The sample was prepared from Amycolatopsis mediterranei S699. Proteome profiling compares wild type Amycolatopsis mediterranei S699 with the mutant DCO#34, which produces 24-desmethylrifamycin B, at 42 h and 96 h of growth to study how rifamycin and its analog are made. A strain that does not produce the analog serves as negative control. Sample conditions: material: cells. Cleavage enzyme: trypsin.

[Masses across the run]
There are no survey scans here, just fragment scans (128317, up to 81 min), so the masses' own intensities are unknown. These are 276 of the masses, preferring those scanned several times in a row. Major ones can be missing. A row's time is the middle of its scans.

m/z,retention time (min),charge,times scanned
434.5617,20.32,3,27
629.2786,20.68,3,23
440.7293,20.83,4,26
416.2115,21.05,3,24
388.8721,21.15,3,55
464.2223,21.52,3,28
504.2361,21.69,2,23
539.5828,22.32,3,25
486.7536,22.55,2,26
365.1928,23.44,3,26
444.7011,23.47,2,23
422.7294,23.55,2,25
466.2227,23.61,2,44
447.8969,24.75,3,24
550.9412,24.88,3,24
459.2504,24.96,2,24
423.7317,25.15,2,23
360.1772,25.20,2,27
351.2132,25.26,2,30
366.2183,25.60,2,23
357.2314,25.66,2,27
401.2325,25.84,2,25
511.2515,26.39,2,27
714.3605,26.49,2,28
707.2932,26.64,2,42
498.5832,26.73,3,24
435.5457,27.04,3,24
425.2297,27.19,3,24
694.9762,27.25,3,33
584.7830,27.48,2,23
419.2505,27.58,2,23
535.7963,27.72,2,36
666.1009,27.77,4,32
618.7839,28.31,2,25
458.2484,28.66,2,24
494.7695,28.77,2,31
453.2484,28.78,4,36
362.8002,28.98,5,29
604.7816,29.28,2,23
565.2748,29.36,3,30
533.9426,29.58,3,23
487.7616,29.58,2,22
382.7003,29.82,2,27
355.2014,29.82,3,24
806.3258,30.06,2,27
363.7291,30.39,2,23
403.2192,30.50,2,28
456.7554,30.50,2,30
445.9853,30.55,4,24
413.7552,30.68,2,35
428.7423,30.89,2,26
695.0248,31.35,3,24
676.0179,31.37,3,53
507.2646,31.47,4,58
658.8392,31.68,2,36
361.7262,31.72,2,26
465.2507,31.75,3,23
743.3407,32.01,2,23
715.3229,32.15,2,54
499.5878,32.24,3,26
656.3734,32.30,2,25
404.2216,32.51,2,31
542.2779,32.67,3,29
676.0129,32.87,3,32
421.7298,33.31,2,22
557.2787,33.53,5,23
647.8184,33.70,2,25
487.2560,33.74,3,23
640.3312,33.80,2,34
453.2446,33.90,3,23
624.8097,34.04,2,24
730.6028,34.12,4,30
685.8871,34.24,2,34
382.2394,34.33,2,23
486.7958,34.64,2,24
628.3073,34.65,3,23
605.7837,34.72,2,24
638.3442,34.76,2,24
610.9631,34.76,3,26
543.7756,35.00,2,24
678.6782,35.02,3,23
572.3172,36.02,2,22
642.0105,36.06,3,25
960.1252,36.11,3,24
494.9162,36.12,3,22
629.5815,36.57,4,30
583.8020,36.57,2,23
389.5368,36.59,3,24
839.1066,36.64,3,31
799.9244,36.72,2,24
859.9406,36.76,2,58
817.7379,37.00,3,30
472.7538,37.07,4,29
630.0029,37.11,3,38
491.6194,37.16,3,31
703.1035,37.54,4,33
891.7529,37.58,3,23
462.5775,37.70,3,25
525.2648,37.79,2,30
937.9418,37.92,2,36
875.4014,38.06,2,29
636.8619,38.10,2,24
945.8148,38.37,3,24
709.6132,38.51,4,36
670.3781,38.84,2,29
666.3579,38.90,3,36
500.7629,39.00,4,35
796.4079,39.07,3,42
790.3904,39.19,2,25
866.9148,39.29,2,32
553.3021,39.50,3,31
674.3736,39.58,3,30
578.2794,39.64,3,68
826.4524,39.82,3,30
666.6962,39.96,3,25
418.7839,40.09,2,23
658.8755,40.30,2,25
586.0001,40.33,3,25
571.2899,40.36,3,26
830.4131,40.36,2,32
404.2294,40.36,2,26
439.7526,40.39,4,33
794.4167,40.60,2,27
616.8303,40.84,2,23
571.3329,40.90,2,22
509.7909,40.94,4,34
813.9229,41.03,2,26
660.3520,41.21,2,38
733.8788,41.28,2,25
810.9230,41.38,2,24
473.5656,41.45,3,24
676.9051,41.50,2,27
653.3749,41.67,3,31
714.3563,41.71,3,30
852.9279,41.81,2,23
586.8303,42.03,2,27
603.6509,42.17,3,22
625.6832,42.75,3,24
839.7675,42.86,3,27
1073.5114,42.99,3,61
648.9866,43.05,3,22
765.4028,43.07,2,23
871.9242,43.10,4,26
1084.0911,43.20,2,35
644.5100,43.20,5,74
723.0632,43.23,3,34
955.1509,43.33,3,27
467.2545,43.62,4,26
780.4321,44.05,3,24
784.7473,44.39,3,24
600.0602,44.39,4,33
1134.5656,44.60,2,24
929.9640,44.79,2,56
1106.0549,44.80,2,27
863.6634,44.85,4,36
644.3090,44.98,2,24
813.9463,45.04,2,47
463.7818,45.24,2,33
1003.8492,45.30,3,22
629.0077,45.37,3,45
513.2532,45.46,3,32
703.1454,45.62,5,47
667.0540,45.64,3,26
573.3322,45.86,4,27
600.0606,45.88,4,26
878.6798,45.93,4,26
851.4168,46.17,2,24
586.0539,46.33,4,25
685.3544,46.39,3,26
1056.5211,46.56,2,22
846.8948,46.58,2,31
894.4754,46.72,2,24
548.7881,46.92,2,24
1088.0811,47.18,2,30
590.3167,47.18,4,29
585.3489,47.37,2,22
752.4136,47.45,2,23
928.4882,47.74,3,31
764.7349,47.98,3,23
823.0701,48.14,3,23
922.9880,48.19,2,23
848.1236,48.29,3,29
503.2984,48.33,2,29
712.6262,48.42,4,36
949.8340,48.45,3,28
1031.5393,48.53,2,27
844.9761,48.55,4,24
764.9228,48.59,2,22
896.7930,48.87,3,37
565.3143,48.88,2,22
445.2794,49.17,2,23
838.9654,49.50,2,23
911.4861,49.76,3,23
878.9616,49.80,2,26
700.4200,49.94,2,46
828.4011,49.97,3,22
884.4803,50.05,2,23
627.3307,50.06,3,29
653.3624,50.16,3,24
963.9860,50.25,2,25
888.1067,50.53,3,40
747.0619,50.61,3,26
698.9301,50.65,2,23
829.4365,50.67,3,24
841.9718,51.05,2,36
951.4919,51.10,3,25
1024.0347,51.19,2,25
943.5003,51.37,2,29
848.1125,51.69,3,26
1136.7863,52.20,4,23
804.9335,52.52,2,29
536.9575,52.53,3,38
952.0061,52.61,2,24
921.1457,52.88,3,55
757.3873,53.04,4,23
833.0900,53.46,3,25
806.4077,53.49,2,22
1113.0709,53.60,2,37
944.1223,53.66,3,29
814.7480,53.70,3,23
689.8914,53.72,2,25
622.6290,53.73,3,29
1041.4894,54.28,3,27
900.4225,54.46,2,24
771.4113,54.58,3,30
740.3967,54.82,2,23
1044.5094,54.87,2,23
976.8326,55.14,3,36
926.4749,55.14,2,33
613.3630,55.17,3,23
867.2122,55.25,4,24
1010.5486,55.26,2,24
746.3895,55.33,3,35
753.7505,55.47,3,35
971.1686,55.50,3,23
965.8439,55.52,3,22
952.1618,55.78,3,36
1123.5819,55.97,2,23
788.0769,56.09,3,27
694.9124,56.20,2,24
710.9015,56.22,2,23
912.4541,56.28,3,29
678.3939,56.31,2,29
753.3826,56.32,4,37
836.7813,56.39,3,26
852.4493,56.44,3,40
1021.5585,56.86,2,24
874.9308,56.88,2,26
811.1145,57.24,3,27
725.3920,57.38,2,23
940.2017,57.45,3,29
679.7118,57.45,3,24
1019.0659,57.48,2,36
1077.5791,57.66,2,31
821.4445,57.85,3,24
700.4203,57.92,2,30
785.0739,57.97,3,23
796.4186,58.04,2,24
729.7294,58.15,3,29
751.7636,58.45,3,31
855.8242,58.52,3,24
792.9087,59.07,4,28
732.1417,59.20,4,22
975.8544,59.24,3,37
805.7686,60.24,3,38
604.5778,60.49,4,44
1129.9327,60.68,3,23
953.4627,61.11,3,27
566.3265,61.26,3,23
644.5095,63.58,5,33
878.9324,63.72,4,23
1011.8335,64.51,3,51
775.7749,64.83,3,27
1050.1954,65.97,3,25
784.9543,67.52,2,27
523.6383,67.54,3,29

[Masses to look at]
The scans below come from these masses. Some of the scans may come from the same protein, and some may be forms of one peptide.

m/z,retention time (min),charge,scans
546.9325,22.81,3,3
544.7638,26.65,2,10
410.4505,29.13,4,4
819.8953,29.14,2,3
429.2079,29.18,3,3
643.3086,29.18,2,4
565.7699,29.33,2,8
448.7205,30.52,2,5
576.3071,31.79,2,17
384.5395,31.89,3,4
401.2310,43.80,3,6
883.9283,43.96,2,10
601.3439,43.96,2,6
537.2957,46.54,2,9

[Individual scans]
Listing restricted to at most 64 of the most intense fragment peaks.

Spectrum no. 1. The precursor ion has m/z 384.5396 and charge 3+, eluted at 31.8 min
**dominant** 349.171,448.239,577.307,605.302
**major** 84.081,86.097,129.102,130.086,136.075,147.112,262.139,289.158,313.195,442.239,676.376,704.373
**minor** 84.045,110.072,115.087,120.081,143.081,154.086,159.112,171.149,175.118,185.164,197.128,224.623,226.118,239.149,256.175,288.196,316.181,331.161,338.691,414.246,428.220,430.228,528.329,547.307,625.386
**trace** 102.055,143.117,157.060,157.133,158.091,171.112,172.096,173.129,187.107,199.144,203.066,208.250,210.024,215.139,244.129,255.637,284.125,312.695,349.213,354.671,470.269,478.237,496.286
Explained peaks:
m/z 147.112: y1
m/z 262.139: y2
m/z 349.171: y3
m/z 448.239: y4
m/z 224.623: y4^2
m/z 547.307: y5
m/z 256.175: b2
m/z 442.239: b4
m/z 605.302: b5
m/z 704.373: b6
m/z 129.102: y1-H2O
m/z 130.086: y1-NH3
m/z 244.129: y2-H2O
m/z 331.161: y3-H2O
m/z 430.228: y4-H2O
m/z 239.149: b2-NH3
m/z 120.081: b2-NH3^2
m/z 414.246: a4
m/z 577.307: a5
m/z 676.376: a6
m/z 159.112: internal VS-CO
m/z 171.149: internal VV-CO
m/z 187.107: internal VS
m/z 199.144: internal VV
m/z 203.066: internal SD
m/z 84.045: imm. E-H2O
m/z 84.081: imm. K-NH3
m/z 102.055: imm. E
m/z 136.075: imm. Y
Rank 1: VREGYVVSDK
Confidence: 99%
Lower-ranked matches: none
Protein: Small ribosomal subunit protein uS17 (rpsQ, A0A9R0U646)

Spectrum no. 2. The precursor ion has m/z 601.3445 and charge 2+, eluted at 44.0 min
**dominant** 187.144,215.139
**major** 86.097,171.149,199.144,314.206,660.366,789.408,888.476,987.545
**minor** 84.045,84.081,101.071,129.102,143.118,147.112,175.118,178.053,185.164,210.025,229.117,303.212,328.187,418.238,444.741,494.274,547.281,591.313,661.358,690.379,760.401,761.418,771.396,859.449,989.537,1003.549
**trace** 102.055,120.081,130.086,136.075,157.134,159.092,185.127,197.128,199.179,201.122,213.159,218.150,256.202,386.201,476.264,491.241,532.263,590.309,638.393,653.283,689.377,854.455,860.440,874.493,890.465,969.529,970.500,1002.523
Explained peaks:
m/z 147.112: y1
m/z 303.212: y2
m/z 418.238: y3
m/z 547.281: y4
m/z 660.366: y5
m/z 789.408: y6
m/z 888.476: y7
m/z 444.741: y7^2
m/z 987.545: y8
m/z 494.274: y8^2
m/z 215.139: b2
m/z 314.206: b3
m/z 129.102: y1-H2O
m/z 130.086: y1-NH3
m/z 771.396: y6-H2O
m/z 386.201: y6-H2O^2
m/z 969.529: y8-H2O
m/z 197.128: b2-H2O
m/z 187.144: a2
m/z 171.149: internal VV-CO
m/z 185.164: internal IV-CO
m/z 199.144: internal VV
m/z 201.122: internal VE-CO
m/z 213.159: internal IV
m/z 229.117: internal VE
m/z 328.187: internal VVE
m/z 84.045: imm. E-H2O
m/z 84.081: imm. K-NH3
m/z 86.097: imm. L/I
m/z 102.055: imm. E
Rank 1: TIVVELEDRK
Confidence: 99%
Lower-ranked matches: none
Protein: Small ribosomal subunit protein uS17 (rpsQ, A0A9R0U646)

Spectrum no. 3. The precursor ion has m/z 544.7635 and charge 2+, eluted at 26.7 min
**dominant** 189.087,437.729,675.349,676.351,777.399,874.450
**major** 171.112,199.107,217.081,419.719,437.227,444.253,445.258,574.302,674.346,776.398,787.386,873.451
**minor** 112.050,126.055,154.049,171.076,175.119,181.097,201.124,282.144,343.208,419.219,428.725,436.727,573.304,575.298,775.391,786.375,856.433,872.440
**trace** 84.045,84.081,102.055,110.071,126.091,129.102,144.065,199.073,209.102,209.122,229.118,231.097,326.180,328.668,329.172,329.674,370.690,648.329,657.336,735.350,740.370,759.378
Explained peaks:
m/z 175.119: y1
m/z 343.208: y3
m/z 444.253: y4
m/z 573.304: y5
m/z 674.346: y6
m/z 775.391: y7
m/z 872.440: y8
m/z 436.727: y8^2
m/z 217.081: b2
m/z 326.180: y3-NH3
m/z 328.668: y6-H2O^2
m/z 199.073: b2-H2O
m/z 189.087: a2
m/z 84.045: imm. E-H2O
m/z 102.055: imm. E
Rank 1: SEPTTETPAR
Confidence: 99%
Lower-ranked matches: none
Protein: Small ribosomal subunit protein uS17 (rpsQ, A0A9R0U646)

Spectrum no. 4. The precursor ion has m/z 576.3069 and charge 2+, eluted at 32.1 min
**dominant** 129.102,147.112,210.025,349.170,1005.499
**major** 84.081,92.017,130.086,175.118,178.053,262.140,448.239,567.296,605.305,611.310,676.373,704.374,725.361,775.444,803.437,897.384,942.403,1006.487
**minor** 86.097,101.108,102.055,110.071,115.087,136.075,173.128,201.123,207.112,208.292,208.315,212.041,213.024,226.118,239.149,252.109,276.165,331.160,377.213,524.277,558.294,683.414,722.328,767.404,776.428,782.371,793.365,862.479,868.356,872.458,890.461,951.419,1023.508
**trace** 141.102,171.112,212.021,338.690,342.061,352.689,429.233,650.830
Same neutral mass as scan 1, at another charge and at about the same time. Recurring here: scan 1's b5, b6, y1, y2, y3 and y4.
Explained peaks:
m/z 147.112: y1
m/z 262.140: y2
m/z 349.170: y3
m/z 448.239: y4
m/z 605.305: b5
m/z 704.374: b6
m/z 352.689: b6^2
m/z 803.437: b7
m/z 890.461: b8
m/z 1005.499: b9
m/z 129.102: y1-H2O
m/z 130.086: y1-NH3
m/z 331.160: y3-H2O
m/z 239.149: b2-NH3
m/z 872.458: b8-H2O
m/z 676.373: a6
m/z 775.444: a7
m/z 862.479: a8
m/z 567.296: parent-H2O^2
m/z 84.081: imm. K-NH3
m/z 101.108: imm. K
m/z 102.055: imm. E
m/z 136.075: imm. Y
Rank 1: VREGYVVSDK
Confidence: 99%
Lower-ranked matches: none
Protein: Small ribosomal subunit protein uS17 (rpsQ, A0A9R0U646)

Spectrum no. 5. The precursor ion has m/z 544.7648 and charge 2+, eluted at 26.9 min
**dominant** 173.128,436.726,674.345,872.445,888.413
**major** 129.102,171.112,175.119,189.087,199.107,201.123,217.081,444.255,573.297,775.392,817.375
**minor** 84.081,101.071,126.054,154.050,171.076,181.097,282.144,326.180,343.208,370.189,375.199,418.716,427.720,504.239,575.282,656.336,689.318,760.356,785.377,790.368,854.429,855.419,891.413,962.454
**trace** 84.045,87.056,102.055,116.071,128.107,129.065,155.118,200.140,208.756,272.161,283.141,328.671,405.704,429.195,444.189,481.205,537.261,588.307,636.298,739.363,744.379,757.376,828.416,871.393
Same precursor as scan 3 and at about the same time. The peaks in common include that scan's y1, y3, y4, y5, y6, y7, y8 and y8^2.
Explained peaks:
m/z 175.119: y1
m/z 343.208: y3
m/z 444.255: y4
m/z 573.297: y5
m/z 674.345: y6
m/z 775.392: y7
m/z 872.445: y8
m/z 436.726: y8^2
m/z 217.081: b2
m/z 326.180: y3-NH3
m/z 656.336: y6-H2O
m/z 328.671: y6-H2O^2
m/z 757.376: y7-H2O
m/z 854.429: y8-H2O
m/z 855.419: y8-NH3
m/z 427.720: y8-H2O^2
m/z 189.087: a2
m/z 171.112: internal PT-CO
m/z 181.097: internal PT-H2O
m/z 199.107: internal PT
m/z 429.195: internal EPTT
m/z 84.045: imm. E-H2O
m/z 102.055: imm. E
Rank 1: SEPTTETPAR
Confidence: 99%
Lower-ranked matches: none
Protein: Small ribosomal subunit protein uS17 (rpsQ, A0A9R0U646)

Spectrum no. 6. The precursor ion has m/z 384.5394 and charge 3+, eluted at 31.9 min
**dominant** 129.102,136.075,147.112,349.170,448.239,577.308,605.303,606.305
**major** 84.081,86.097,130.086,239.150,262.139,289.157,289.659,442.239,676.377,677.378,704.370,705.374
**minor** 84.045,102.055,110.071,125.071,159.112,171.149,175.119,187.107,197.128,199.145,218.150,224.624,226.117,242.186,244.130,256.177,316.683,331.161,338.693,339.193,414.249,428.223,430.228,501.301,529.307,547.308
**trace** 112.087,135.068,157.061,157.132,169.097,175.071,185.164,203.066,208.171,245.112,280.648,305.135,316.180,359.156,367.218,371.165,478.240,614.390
The same precursor as scan 1 and at about the same time. Recurring here: scan 1's b5, b6, y1, y2, y3, y4, y4^2 and y5.
Explained peaks:
m/z 147.112: y1
m/z 262.139: y2
m/z 349.170: y3
m/z 448.239: y4
m/z 224.624: y4^2
m/z 547.308: y5
m/z 256.177: b2
m/z 442.239: b4
m/z 605.303: b5
m/z 704.370: b6
m/z 129.102: y1-H2O
m/z 130.086: y1-NH3
m/z 244.130: y2-H2O
m/z 245.112: y2-NH3
m/z 331.161: y3-H2O
m/z 430.228: y4-H2O
m/z 239.150: b2-NH3
m/z 577.308: a5
m/z 676.377: a6
m/z 159.112: internal VS-CO
m/z 169.097: internal VS-H2O
m/z 171.149: internal VV-CO
m/z 175.071: internal SD-CO
m/z 187.107: internal VS
m/z 199.145: internal VV
m/z 203.066: internal SD
m/z 84.045: imm. E-H2O
m/z 84.081: imm. K-NH3
m/z 102.055: imm. E
m/z 112.087: imm. R-NH3
m/z 136.075: imm. Y
Rank 1: VREGYVVSDK
Confidence: 99%
Lower-ranked matches: none
Protein: Small ribosomal subunit protein uS17 (rpsQ, A0A9R0U646)

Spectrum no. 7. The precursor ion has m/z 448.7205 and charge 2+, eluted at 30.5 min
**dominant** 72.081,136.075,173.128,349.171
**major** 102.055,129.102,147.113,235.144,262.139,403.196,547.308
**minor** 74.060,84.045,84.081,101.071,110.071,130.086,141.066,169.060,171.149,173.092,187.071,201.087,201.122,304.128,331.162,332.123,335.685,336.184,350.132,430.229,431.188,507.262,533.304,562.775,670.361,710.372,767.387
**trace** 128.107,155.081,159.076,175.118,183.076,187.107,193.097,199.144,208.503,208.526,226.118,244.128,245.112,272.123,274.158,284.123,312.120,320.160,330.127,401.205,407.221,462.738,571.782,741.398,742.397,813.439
Compared with scan 6, the neutral mass is about 255.17 Da lighter. Recurring here: scan 6's y1, y2, y3 and y5. Shifted by that mass: scan 6's b4 to 187.071 (b2 here), b5 to 350.132 (b3 here).
Explained peaks:
m/z 147.113: y1
m/z 262.139: y2
m/z 349.171: y3
m/z 547.308: y5
m/z 274.158: y5^2
m/z 710.372: y6
m/z 767.387: y7
m/z 187.071: b2
m/z 350.132: b3
m/z 129.102: y1-H2O
m/z 130.086: y1-NH3
m/z 244.128: y2-H2O
m/z 245.112: y2-NH3
m/z 331.162: y3-H2O
m/z 430.229: y4-H2O
m/z 169.060: b2-H2O
m/z 332.123: b3-H2O
m/z 431.188: b4-H2O
m/z 102.055: a1
m/z 159.076: a2
m/z 171.149: internal VV-CO
m/z 187.107: internal VS
m/z 199.144: internal VV
m/z 320.160: internal GYV
m/z 401.205: internal VVSD
m/z 72.081: imm. V
m/z 84.045: imm. E-H2O
m/z 84.081: imm. K-NH3
m/z 136.075: imm. Y
Rank 1: EGYVVSDK
Confidence: 99%
Lower-ranked matches: none
Protein: Small ribosomal subunit protein uS17 (rpsQ, A0A9R0U646)

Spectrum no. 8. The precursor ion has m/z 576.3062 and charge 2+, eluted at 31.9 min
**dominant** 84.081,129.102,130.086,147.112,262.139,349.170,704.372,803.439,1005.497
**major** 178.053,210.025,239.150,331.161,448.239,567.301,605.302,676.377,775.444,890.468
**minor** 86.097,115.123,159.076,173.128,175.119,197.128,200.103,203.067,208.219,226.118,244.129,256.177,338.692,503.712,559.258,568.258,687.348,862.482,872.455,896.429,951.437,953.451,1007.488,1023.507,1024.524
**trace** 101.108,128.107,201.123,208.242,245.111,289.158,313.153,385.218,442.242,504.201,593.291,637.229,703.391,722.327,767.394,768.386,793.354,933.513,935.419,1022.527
Same neutral mass as scan 1, in a different charge state and at about the same time. Recurring here: scan 1's b2, b4, b5, b6, y1, y2, y3 and y4.
Explained peaks:
m/z 147.112: y1
m/z 262.139: y2
m/z 349.170: y3
m/z 448.239: y4
m/z 767.394: y7
m/z 896.429: y8
m/z 256.177: b2
m/z 385.218: b3
m/z 442.242: b4
m/z 605.302: b5
m/z 704.372: b6
m/z 803.439: b7
m/z 890.468: b8
m/z 1005.497: b9
m/z 129.102: y1-H2O
m/z 130.086: y1-NH3
m/z 244.129: y2-H2O
m/z 245.111: y2-NH3
m/z 331.161: y3-H2O
m/z 239.150: b2-NH3
m/z 687.348: b6-NH3
m/z 872.455: b8-H2O
m/z 676.377: a6
m/z 775.444: a7
m/z 862.482: a8
m/z 567.301: parent-H2O^2
m/z 203.067: internal SD
m/z 84.081: imm. K-NH3
m/z 101.108: imm. K
Rank 1: VREGYVVSDK
Confidence: 99%
Lower-ranked matches: none
Protein: Small ribosomal subunit protein uS17 (rpsQ, A0A9R0U646)

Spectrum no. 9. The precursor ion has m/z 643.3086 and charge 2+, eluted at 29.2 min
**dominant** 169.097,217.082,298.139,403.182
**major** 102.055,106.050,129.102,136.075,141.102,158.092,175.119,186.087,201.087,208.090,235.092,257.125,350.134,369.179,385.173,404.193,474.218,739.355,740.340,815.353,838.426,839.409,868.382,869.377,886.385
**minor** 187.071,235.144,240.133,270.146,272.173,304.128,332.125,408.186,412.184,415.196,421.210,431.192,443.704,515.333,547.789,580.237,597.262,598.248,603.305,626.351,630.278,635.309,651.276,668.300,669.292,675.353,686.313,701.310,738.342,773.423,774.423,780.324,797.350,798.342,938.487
Against scan 7, the neutral mass is about 389.18 Da heavier. Shared peaks include scan 7's b2 and b3. Moved by the same mass: scan 7's y3 to 738.342 (y6 here).
Explained peaks:
m/z 408.186: y3
m/z 738.342: y6
m/z 187.071: b2
m/z 350.134: b3
m/z 635.309: b6
m/z 129.102: y1-H2O
m/z 332.125: b3-H2O
m/z 431.192: b4-H2O
m/z 102.055: a1
m/z 136.075: imm. Y
Rank 1: EGYVVSDKM(ox)NK
Confidence: 90%
Lower-ranked matches: none
Protein: Small ribosomal subunit protein uS17 (rpsQ, A0A9R0U646)

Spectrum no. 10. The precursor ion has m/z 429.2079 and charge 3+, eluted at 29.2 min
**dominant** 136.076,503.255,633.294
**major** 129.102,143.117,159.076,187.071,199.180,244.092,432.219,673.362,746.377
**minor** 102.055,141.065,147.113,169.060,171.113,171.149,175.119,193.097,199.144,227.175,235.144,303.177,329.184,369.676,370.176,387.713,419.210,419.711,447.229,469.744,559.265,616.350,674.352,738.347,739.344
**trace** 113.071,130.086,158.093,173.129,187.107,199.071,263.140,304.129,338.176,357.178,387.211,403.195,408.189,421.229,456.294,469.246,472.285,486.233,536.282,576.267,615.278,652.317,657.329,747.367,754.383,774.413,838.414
Same neutral mass as scan 9, at another charge and at about the same time. The peaks in common include that scan's b2, y3 and y6.
Explained peaks:
m/z 147.113: y1
m/z 408.189: y3
m/z 536.282: y4
m/z 738.347: y6
m/z 369.676: y6^2
m/z 419.210: y7^2
m/z 187.071: b2
m/z 129.102: y1-H2O
m/z 130.086: y1-NH3
m/z 472.285: y4-CH4SO
m/z 387.211: y7-CH4SO^2
m/z 169.060: b2-H2O
m/z 102.055: a1
m/z 159.076: a2
m/z 136.076: imm. Y
Rank 1: EGYVVSDKM(ox)NK
Confidence: 99%
Lower-ranked matches: none
Protein: Small ribosomal subunit protein uS17 (rpsQ, A0A9R0U646)

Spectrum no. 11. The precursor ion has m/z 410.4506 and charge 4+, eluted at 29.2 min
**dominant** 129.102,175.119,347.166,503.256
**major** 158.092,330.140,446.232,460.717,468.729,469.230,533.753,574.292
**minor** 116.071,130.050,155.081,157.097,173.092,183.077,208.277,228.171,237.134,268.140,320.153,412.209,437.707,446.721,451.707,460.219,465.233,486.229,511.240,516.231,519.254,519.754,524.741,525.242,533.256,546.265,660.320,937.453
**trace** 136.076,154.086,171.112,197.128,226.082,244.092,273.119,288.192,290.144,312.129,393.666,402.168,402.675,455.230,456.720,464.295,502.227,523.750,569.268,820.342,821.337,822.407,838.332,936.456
Explained peaks:
m/z 175.119: y1
m/z 290.144: y2
m/z 347.166: y3
m/z 446.232: y4
m/z 503.256: y5
m/z 574.292: y6
m/z 228.171: b2
m/z 464.295: b4
m/z 822.407: b7
m/z 936.456: b8
m/z 468.729: b8^2
m/z 533.256: b9^2
m/z 158.092: y1-NH3
m/z 273.119: y2-NH3
m/z 330.140: y3-NH3
m/z 486.229: y5-NH3
m/z 460.219: b8-NH3^2
m/z 524.741: b9-NH3^2
m/z 129.102: internal GV-CO
m/z 157.097: internal GV
m/z 226.082: internal EN-H2O
m/z 237.134: internal VH
m/z 244.092: internal EN
m/z 525.242: b9-NH3^2 iso1
Rank 1: VKVHDENNEAGVGDR
Confidence: 98%
Lower-ranked matches: none
Protein: Small ribosomal subunit protein uS17 (rpsQ, A0A9R0U646)

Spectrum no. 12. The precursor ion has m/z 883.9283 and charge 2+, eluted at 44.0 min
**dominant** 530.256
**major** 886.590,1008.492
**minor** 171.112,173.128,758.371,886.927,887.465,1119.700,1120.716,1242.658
Explained peaks:
m/z 171.112: b2
Rank 1: IGGMTC(cam)GSC(cam)AARIERK
Confidence: 35%
Lower-ranked matches: none
Protein: Cation-transporting P-type ATPase B (RAM_33480, A0A9R0P2R9), if the peptide is right

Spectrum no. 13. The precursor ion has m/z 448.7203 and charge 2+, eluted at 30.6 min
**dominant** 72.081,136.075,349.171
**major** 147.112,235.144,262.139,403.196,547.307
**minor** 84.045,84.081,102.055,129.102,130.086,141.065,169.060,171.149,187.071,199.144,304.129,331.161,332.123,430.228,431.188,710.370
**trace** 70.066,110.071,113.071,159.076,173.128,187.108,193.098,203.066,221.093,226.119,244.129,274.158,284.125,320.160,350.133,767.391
Same precursor as scan 7 and at about the same time. Shared peaks include scan 7's b3, y1, y2, y3, y5, y5^2, y6 and y7.
Explained peaks:
m/z 147.112: y1
m/z 262.139: y2
m/z 349.171: y3
m/z 547.307: y5
m/z 274.158: y5^2
m/z 710.370: y6
m/z 767.391: y7
m/z 187.071: b2
m/z 350.133: b3
m/z 129.102: y1-H2O
m/z 130.086: y1-NH3
m/z 244.129: y2-H2O
m/z 331.161: y3-H2O
m/z 430.228: y4-H2O
m/z 169.060: b2-H2O
m/z 332.123: b3-H2O
m/z 431.188: b4-H2O
m/z 102.055: a1
m/z 159.076: a2
m/z 171.149: internal VV-CO
m/z 187.108: internal VS
m/z 193.098: internal GY-CO
m/z 199.144: internal VV
m/z 203.066: internal SD
m/z 221.093: internal GY
m/z 320.160: internal GYV
m/z 72.081: imm. V
m/z 84.045: imm. E-H2O
m/z 84.081: imm. K-NH3
m/z 136.075: imm. Y
Rank 1: EGYVVSDK
Confidence: 99%
Lower-ranked matches: none
Protein: Small ribosomal subunit protein uS17 (rpsQ, A0A9R0U646)

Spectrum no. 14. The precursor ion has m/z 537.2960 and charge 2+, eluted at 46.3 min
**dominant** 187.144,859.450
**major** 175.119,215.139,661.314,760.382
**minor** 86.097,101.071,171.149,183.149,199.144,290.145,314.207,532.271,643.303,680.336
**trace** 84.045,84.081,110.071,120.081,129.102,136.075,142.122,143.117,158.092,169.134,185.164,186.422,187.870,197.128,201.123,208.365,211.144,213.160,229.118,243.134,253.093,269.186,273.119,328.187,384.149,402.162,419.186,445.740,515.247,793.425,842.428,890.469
Compared with scan 2, this peptide measures about 128.10 Da lighter. The peaks in common include that scan's b2 and b3. Moved by the same mass: that scan's y2 to 175.119 (y1 here), y3 to 290.145 (y2 here), y4 to 419.186 (y3 here), y5 to 532.271 (y4 here), y6 to 661.314 (y5 here).
Explained peaks:
m/z 175.119: y1
m/z 290.145: y2
m/z 419.186: y3
m/z 532.271: y4
m/z 661.314: y5
m/z 760.382: y6
m/z 859.450: y7
m/z 215.139: b2
m/z 314.207: b3
m/z 158.092: y1-NH3
m/z 273.119: y2-NH3
m/z 402.162: y3-NH3
m/z 515.247: y4-NH3
m/z 643.303: y5-H2O
m/z 842.428: y7-NH3
m/z 197.128: b2-H2O
m/z 187.144: a2
m/z 171.149: internal VV-CO
m/z 185.164: internal IV-CO
m/z 199.144: internal VV
m/z 201.123: internal VE-CO
m/z 213.160: internal IV
m/z 229.118: internal VE
m/z 243.134: internal EL
m/z 328.187: internal VVE
m/z 84.045: imm. E-H2O
m/z 86.097: imm. L/I
Rank 1: TIVVELEDR
Confidence: 99%
Lower-ranked matches: none
Protein: Small ribosomal subunit protein uS17 (rpsQ, A0A9R0U646)

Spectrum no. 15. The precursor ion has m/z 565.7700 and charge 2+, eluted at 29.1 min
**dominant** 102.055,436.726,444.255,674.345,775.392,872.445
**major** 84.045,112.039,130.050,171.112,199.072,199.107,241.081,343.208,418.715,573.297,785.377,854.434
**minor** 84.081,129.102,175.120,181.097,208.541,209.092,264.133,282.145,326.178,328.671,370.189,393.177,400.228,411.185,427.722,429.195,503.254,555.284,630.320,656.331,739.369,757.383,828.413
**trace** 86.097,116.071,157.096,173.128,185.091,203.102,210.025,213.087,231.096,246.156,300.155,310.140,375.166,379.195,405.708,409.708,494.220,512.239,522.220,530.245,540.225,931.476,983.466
Compared with scan 5, the neutral mass is about 42.01 Da heavier. Shared peaks include scan 5's y1, y3, y4, y5, y6, y7, y8 and y8^2.
Explained peaks:
m/z 175.120: y1
m/z 246.156: y2
m/z 343.208: y3
m/z 444.255: y4
m/z 573.297: y5
m/z 674.345: y6
m/z 775.392: y7
m/z 872.445: y8
m/z 436.726: y8^2
m/z 130.050: b1
m/z 326.178: y3-NH3
m/z 555.284: y5-H2O
m/z 656.331: y6-H2O
m/z 328.671: y6-H2O^2
m/z 757.383: y7-H2O
m/z 379.195: y7-H2O^2
m/z 854.434: y8-H2O
m/z 427.722: y8-H2O^2
m/z 241.081: b2-H2O
m/z 540.225: b5-H2O
m/z 102.055: a1
m/z 231.096: a2
m/z 171.112: internal PT-CO
m/z 181.097: internal PT-H2O
m/z 185.091: internal TT-H2O
m/z 199.107: internal PT
m/z 203.102: internal TT
m/z 282.145: internal PTT-H2O
m/z 300.155: internal PTT
m/z 429.195: internal EPTT
m/z 530.245: internal PTTET
m/z 84.045: imm. E-H2O
Rank 1: (ac)-SEPTTETPAR
Confidence: 99%
Lower-ranked matches: none
Protein: Small ribosomal subunit protein uS17 (rpsQ, A0A9R0U646)

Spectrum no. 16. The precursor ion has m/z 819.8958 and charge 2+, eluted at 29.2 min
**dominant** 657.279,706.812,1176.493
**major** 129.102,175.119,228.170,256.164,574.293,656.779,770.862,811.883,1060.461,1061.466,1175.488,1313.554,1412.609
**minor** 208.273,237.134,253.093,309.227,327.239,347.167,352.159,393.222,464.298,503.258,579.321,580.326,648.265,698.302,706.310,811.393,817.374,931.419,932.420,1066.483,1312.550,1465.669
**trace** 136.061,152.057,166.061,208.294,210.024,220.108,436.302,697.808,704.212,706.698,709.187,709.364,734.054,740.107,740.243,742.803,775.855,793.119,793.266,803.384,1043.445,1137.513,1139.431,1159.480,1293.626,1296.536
The same neutral mass as scan 11, in a different charge state and at about the same time. Recurring here: scan 11's b2, b4, y1, y3, y5 and y6.
Explained peaks:
m/z 175.119: y1
m/z 347.167: y3
m/z 503.258: y5
m/z 574.293: y6
m/z 817.374: y8
m/z 931.419: y9
m/z 1060.461: y10
m/z 1175.488: y11
m/z 1312.550: y12
m/z 656.779: y12^2
m/z 706.310: y13^2
m/z 228.170: b2
m/z 327.239: b3
m/z 464.298: b4
m/z 579.321: b5
m/z 1043.445: y10-NH3
m/z 648.265: y12-NH3^2
m/z 309.227: b3-H2O
m/z 436.302: a4
m/z 352.159: internal VHD
Rank 1: VKVHDENNEAGVGDR
Confidence: 99%
Lower-ranked matches: none
Protein: Small ribosomal subunit protein uS17 (rpsQ, A0A9R0U646)

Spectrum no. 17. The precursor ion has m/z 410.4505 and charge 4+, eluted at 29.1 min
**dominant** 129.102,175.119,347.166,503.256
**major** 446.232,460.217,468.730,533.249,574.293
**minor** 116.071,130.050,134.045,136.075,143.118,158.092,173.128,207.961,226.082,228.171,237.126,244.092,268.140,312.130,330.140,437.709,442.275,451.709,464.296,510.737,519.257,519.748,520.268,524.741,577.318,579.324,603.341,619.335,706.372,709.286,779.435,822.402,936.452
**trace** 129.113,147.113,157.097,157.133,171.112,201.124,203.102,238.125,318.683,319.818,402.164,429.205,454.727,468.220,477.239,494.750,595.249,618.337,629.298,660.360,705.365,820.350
Same precursor as scan 11 and at about the same time. Recurring here: that scan's b8, b8^2, b9^2, y1, y3, y4, y5 and y6.
Explained peaks:
m/z 175.119: y1
m/z 347.166: y3
m/z 446.232: y4
m/z 503.256: y5
m/z 574.293: y6
m/z 228.171: b2
m/z 464.296: b4
m/z 579.324: b5
m/z 822.402: b7
m/z 936.452: b8
m/z 468.730: b8^2
m/z 533.249: b9^2
m/z 158.092: y1-NH3
m/z 330.140: y3-NH3
m/z 429.205: y4-NH3
m/z 460.217: b8-NH3^2
m/z 524.741: b9-NH3^2
m/z 129.102: internal GV-CO
m/z 157.097: internal GV
m/z 226.082: internal EN-H2O
m/z 244.092: internal EN
m/z 129.113: imm. R
Rank 1: VKVHDENNEAGVGDR
Confidence: 98%
Lower-ranked matches: none
Protein: Small ribosomal subunit protein uS17 (rpsQ, A0A9R0U646)

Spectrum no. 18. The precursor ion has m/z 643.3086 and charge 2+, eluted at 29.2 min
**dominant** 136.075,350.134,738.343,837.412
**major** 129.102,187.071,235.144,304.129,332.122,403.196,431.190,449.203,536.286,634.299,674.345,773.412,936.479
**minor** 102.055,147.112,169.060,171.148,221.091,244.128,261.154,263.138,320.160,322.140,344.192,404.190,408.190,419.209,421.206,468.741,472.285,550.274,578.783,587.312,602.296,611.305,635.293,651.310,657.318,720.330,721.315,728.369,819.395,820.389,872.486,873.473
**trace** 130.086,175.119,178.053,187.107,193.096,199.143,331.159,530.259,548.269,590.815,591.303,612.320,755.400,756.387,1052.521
The same precursor as scan 9 and at about the same time. Shared peaks include scan 9's b2, b3, y3 and y6.
Explained peaks:
m/z 147.112: y1
m/z 261.154: y2
m/z 408.190: y3
m/z 536.286: y4
m/z 651.310: y5
m/z 738.343: y6
m/z 837.412: y7
m/z 419.209: y7^2
m/z 936.479: y8
m/z 468.741: y8^2
m/z 550.274: y9^2
m/z 578.783: y10^2
m/z 187.071: b2
m/z 350.134: b3
m/z 449.203: b4
m/z 548.269: b5
m/z 129.102: y1-H2O
m/z 130.086: y1-NH3
m/z 244.128: y2-NH3
m/z 344.192: y3-CH4SO
m/z 472.285: y4-CH4SO
m/z 587.312: y5-CH4SO
m/z 674.345: y6-CH4SO
m/z 720.330: y6-H2O
m/z 721.315: y6-NH3
m/z 773.412: y7-CH4SO
m/z 819.395: y7-H2O
m/z 820.389: y7-NH3
m/z 872.486: y8-CH4SO
m/z 169.060: b2-H2O
m/z 332.122: b3-H2O
m/z 431.190: b4-H2O
m/z 530.259: b5-H2O
m/z 102.055: a1
m/z 322.140: a3
m/z 421.206: a4
m/z 611.305: parent-CH4SO^2
m/z 634.299: parent-H2O^2
m/z 171.148: internal VV-CO
m/z 187.107: internal VS
m/z 193.096: internal GY-CO
m/z 199.143: internal VV
m/z 221.091: internal GY
m/z 235.144: internal YV-CO
m/z 263.138: internal YV
m/z 320.160: internal GYV
m/z 331.159: internal SDK
m/z 136.075: imm. Y
Rank 1: EGYVVSDKM(ox)NK
Confidence: 99%
Lower-ranked matches: none
Protein: Small ribosomal subunit protein uS17 (rpsQ, A0A9R0U646)

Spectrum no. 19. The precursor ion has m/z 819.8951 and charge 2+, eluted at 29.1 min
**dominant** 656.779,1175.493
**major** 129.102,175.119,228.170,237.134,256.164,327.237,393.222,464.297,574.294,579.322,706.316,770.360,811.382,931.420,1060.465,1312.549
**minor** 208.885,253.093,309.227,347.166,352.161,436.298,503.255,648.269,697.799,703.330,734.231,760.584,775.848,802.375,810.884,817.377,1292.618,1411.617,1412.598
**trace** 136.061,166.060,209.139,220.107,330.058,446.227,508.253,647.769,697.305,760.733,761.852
The same precursor as scan 16 and at about the same time. Shared peaks include scan 16's y6, y8, y9, y10, y11, y12, y12^2 and y13^2.
Explained peaks:
m/z 175.119: y1
m/z 347.166: y3
m/z 503.255: y5
m/z 574.294: y6
m/z 703.330: y7
m/z 817.377: y8
m/z 931.420: y9
m/z 1060.465: y10
m/z 1175.493: y11
m/z 1312.549: y12
m/z 656.779: y12^2
m/z 1411.617: y13
m/z 706.316: y13^2
m/z 770.360: y14^2
m/z 228.170: b2
m/z 327.237: b3
m/z 464.297: b4
m/z 579.322: b5
m/z 1292.618: b12
m/z 647.769: y12-H2O^2
m/z 648.269: y12-NH3^2
m/z 697.305: y13-H2O^2
m/z 697.799: y13-NH3^2
m/z 761.852: y14-NH3^2
m/z 309.227: b3-H2O
m/z 810.884: parent-H2O^2
m/z 811.382: parent-NH3^2
m/z 209.139: internal VH-CO
m/z 237.134: internal VH
m/z 253.093: internal HD
m/z 352.161: internal VHD
Rank 1: VKVHDENNEAGVGDR
Confidence: 99%
Lower-ranked matches: none
Protein: Small ribosomal subunit protein uS17 (rpsQ, A0A9R0U646)

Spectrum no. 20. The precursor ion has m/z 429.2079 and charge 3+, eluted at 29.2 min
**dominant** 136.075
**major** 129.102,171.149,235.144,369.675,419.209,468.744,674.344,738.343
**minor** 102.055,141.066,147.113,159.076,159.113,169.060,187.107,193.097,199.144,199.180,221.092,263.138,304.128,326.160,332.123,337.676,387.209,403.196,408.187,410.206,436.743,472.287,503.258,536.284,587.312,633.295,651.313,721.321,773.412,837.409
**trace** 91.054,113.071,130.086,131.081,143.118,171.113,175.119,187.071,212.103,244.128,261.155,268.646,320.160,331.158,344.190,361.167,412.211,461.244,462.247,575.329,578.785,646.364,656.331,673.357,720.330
Same precursor as scan 10 and at about the same time. The peaks in common include that scan's b2, y1, y3, y4, y6, y6^2 and y7^2.
Explained peaks:
m/z 147.113: y1
m/z 261.155: y2
m/z 131.081: y2^2
m/z 408.187: y3
m/z 536.284: y4
m/z 268.646: y4^2
m/z 651.313: y5
m/z 326.160: y5^2
m/z 738.343: y6
m/z 369.675: y6^2
m/z 837.409: y7
m/z 419.209: y7^2
m/z 468.744: y8^2
m/z 578.785: y10^2
m/z 187.071: b2
m/z 129.102: y1-H2O
m/z 130.086: y1-NH3
m/z 244.128: y2-NH3
m/z 344.190: y3-CH4SO
m/z 472.287: y4-CH4SO
m/z 587.312: y5-CH4SO
m/z 633.295: y5-H2O
m/z 674.344: y6-CH4SO
m/z 720.330: y6-H2O
m/z 721.321: y6-NH3
m/z 337.676: y6-CH4SO^2
m/z 773.412: y7-CH4SO
m/z 387.209: y7-CH4SO^2
m/z 410.206: y7-H2O^2
m/z 436.743: y8-CH4SO^2
m/z 169.060: b2-H2O
m/z 332.123: b3-H2O
m/z 102.055: a1
m/z 159.076: a2
m/z 159.113: internal VS-CO
m/z 171.149: internal VV-CO
m/z 187.107: internal VS
m/z 193.097: internal GY-CO
m/z 199.144: internal VV
m/z 221.092: internal GY
m/z 235.144: internal YV-CO
m/z 263.138: internal YV
m/z 320.160: internal GYV
m/z 331.158: internal SDK
m/z 136.075: imm. Y
Rank 1: EGYVVSDKM(ox)NK
Confidence: 99%
Lower-ranked matches: none
Protein: Small ribosomal subunit protein uS17 (rpsQ, A0A9R0U646)

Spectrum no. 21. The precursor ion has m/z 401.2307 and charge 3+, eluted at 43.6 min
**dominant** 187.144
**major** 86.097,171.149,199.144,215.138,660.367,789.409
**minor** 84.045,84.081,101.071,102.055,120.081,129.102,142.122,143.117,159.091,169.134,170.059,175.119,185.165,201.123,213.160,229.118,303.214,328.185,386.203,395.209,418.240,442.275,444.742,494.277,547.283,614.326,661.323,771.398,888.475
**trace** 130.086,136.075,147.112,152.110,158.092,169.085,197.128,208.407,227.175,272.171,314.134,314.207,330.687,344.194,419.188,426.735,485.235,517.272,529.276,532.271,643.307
The same neutral mass as scan 2, in a different charge state and at about the same time. The peaks in common include that scan's y2, y3, y4, y5, y6, y7, y7^2 and y8^2.
Explained peaks:
m/z 147.112: y1
m/z 303.214: y2
m/z 152.110: y2^2
m/z 418.240: y3
m/z 547.283: y4
m/z 660.367: y5
m/z 330.687: y5^2
m/z 789.409: y6
m/z 395.209: y6^2
m/z 888.475: y7
m/z 444.742: y7^2
m/z 494.277: y8^2
m/z 215.138: b2
m/z 314.207: b3
m/z 129.102: y1-H2O
m/z 130.086: y1-NH3
m/z 529.276: y4-H2O
m/z 771.398: y6-H2O
m/z 386.203: y6-H2O^2
m/z 197.128: b2-H2O
m/z 187.144: a2
m/z 171.149: internal VV-CO
m/z 185.165: internal IV-CO
m/z 199.144: internal VV
m/z 201.123: internal VE-CO
m/z 213.160: internal IV
m/z 229.118: internal VE
m/z 328.185: internal VVE
m/z 84.045: imm. E-H2O
m/z 84.081: imm. K-NH3
m/z 86.097: imm. L/I
m/z 102.055: imm. E
Rank 1: TIVVELEDRK
Confidence: 99%
Lower-ranked matches: none
Protein: Small ribosomal subunit protein uS17 (rpsQ, A0A9R0U646)

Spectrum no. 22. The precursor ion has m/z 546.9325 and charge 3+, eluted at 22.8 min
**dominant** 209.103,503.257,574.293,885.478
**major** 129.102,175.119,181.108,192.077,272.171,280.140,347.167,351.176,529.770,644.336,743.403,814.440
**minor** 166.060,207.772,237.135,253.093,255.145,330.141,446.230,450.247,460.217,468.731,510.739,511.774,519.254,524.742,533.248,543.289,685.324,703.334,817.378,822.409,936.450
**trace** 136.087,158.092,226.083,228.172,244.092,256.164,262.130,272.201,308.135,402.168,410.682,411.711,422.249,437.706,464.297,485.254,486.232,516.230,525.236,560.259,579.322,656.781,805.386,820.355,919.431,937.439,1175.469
The same neutral mass as scan 19, at another charge, but 6 min earlier. Shared peaks include that scan's b5, y1, y3, y5, y6, y7, y8 and y12^2.
Explained peaks:
m/z 175.119: y1
m/z 347.167: y3
m/z 446.230: y4
m/z 503.257: y5
m/z 574.293: y6
m/z 703.334: y7
m/z 817.378: y8
m/z 656.781: y12^2
m/z 228.172: b2
m/z 464.297: b4
m/z 579.322: b5
m/z 822.409: b7
m/z 411.711: b7^2
m/z 936.450: b8
m/z 468.731: b8^2
m/z 533.248: b9^2
m/z 158.092: y1-NH3
m/z 330.141: y3-NH3
m/z 486.232: y5-NH3
m/z 685.324: y7-H2O
m/z 805.386: b7-NH3
m/z 919.431: b8-NH3
m/z 460.217: b8-NH3^2
m/z 524.742: b9-NH3^2
m/z 560.259: b10-NH3^2
m/z 226.083: internal EN-H2O
m/z 237.135: internal VH
m/z 244.092: internal EN
m/z 253.093: internal HD
Rank 1: VKVHDENNEAGVGDR
Confidence: 99%
Lower-ranked matches: none
Protein: Small ribosomal subunit protein uS17 (rpsQ, A0A9R0U646)
Further peaks fit a co-eluting peptide: AHAAVTAAEPR [z=2] - b2 209.103, y2 272.171, b3 280.140, b4 351.176, b5 450.247, y5 543.289, y6 644.336, y7 743.403, y8 814.440, y9 885.478

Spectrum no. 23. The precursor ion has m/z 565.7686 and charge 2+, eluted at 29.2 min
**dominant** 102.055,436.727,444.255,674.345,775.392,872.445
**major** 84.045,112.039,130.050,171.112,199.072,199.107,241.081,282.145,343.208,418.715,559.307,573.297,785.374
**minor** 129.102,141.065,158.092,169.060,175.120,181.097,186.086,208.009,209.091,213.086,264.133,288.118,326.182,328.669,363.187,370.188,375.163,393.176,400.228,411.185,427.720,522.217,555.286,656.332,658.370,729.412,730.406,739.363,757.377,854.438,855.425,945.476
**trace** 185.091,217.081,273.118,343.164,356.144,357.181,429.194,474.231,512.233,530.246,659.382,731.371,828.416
The same precursor as scan 15 and at about the same time. Recurring here: scan 15's y1, y3, y4, y5, y6, y7, y8 and y8^2.
Explained peaks:
m/z 175.120: y1
m/z 343.208: y3
m/z 444.255: y4
m/z 573.297: y5
m/z 674.345: y6
m/z 775.392: y7
m/z 872.445: y8
m/z 436.727: y8^2
m/z 130.050: b1
m/z 356.144: b3
m/z 158.092: y1-NH3
m/z 326.182: y3-NH3
m/z 555.286: y5-H2O
m/z 656.332: y6-H2O
m/z 328.669: y6-H2O^2
m/z 757.377: y7-H2O
m/z 854.438: y8-H2O
m/z 855.425: y8-NH3
m/z 427.720: y8-H2O^2
m/z 241.081: b2-H2O
m/z 102.055: a1
m/z 171.112: internal PT-CO
m/z 181.097: internal PT-H2O
m/z 199.107: internal PT
m/z 429.194: internal EPTT
m/z 530.246: internal PTTET
m/z 84.045: imm. E-H2O
Rank 1: (ac)-SEPTTETPAR
Confidence: 99%
Lower-ranked matches: none
Protein: Small ribosomal subunit protein uS17 (rpsQ, A0A9R0U646)

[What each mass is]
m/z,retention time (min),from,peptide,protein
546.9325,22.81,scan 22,VKVHDENNEAGVGDR,rpsQ
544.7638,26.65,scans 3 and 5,SEPTTETPAR,rpsQ
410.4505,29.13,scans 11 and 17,VKVHDENNEAGVGDR,rpsQ
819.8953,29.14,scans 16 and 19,VKVHDENNEAGVGDR,rpsQ
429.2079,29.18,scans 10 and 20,EGYVVSDKM(ox)NK,rpsQ
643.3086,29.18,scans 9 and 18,EGYVVSDKM(ox)NK,rpsQ
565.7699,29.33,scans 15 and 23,(ac)-SEPTTETPAR,rpsQ
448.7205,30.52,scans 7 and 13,EGYVVSDK,rpsQ
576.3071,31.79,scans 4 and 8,VREGYVVSDK,rpsQ
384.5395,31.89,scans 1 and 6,VREGYVVSDK,rpsQ
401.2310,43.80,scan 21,TIVVELEDRK,rpsQ
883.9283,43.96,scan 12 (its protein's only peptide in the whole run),IGGMTC(cam)GSC(cam)AARIERK (only a guess),"Cation-transporting P-type ATPase B (A0A9R0P2R9), if the peptide is right (rests on one peptide)"
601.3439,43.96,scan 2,TIVVELEDRK,rpsQ
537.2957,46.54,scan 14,TIVVELEDR,rpsQ

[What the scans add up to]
- Scans 1, 2, 3, 4, 5, 6, 7, 8, 9, 10, 11, 13, 14, 15, 16, 17, 18, 19, 20, 21, 22 and 23: 7 peptides of Small ribosomal subunit protein uS17 (rpsQ, A0A9R0U646). These scans cover residues 2-11, 16-38 and 53-67 of its 92 residues.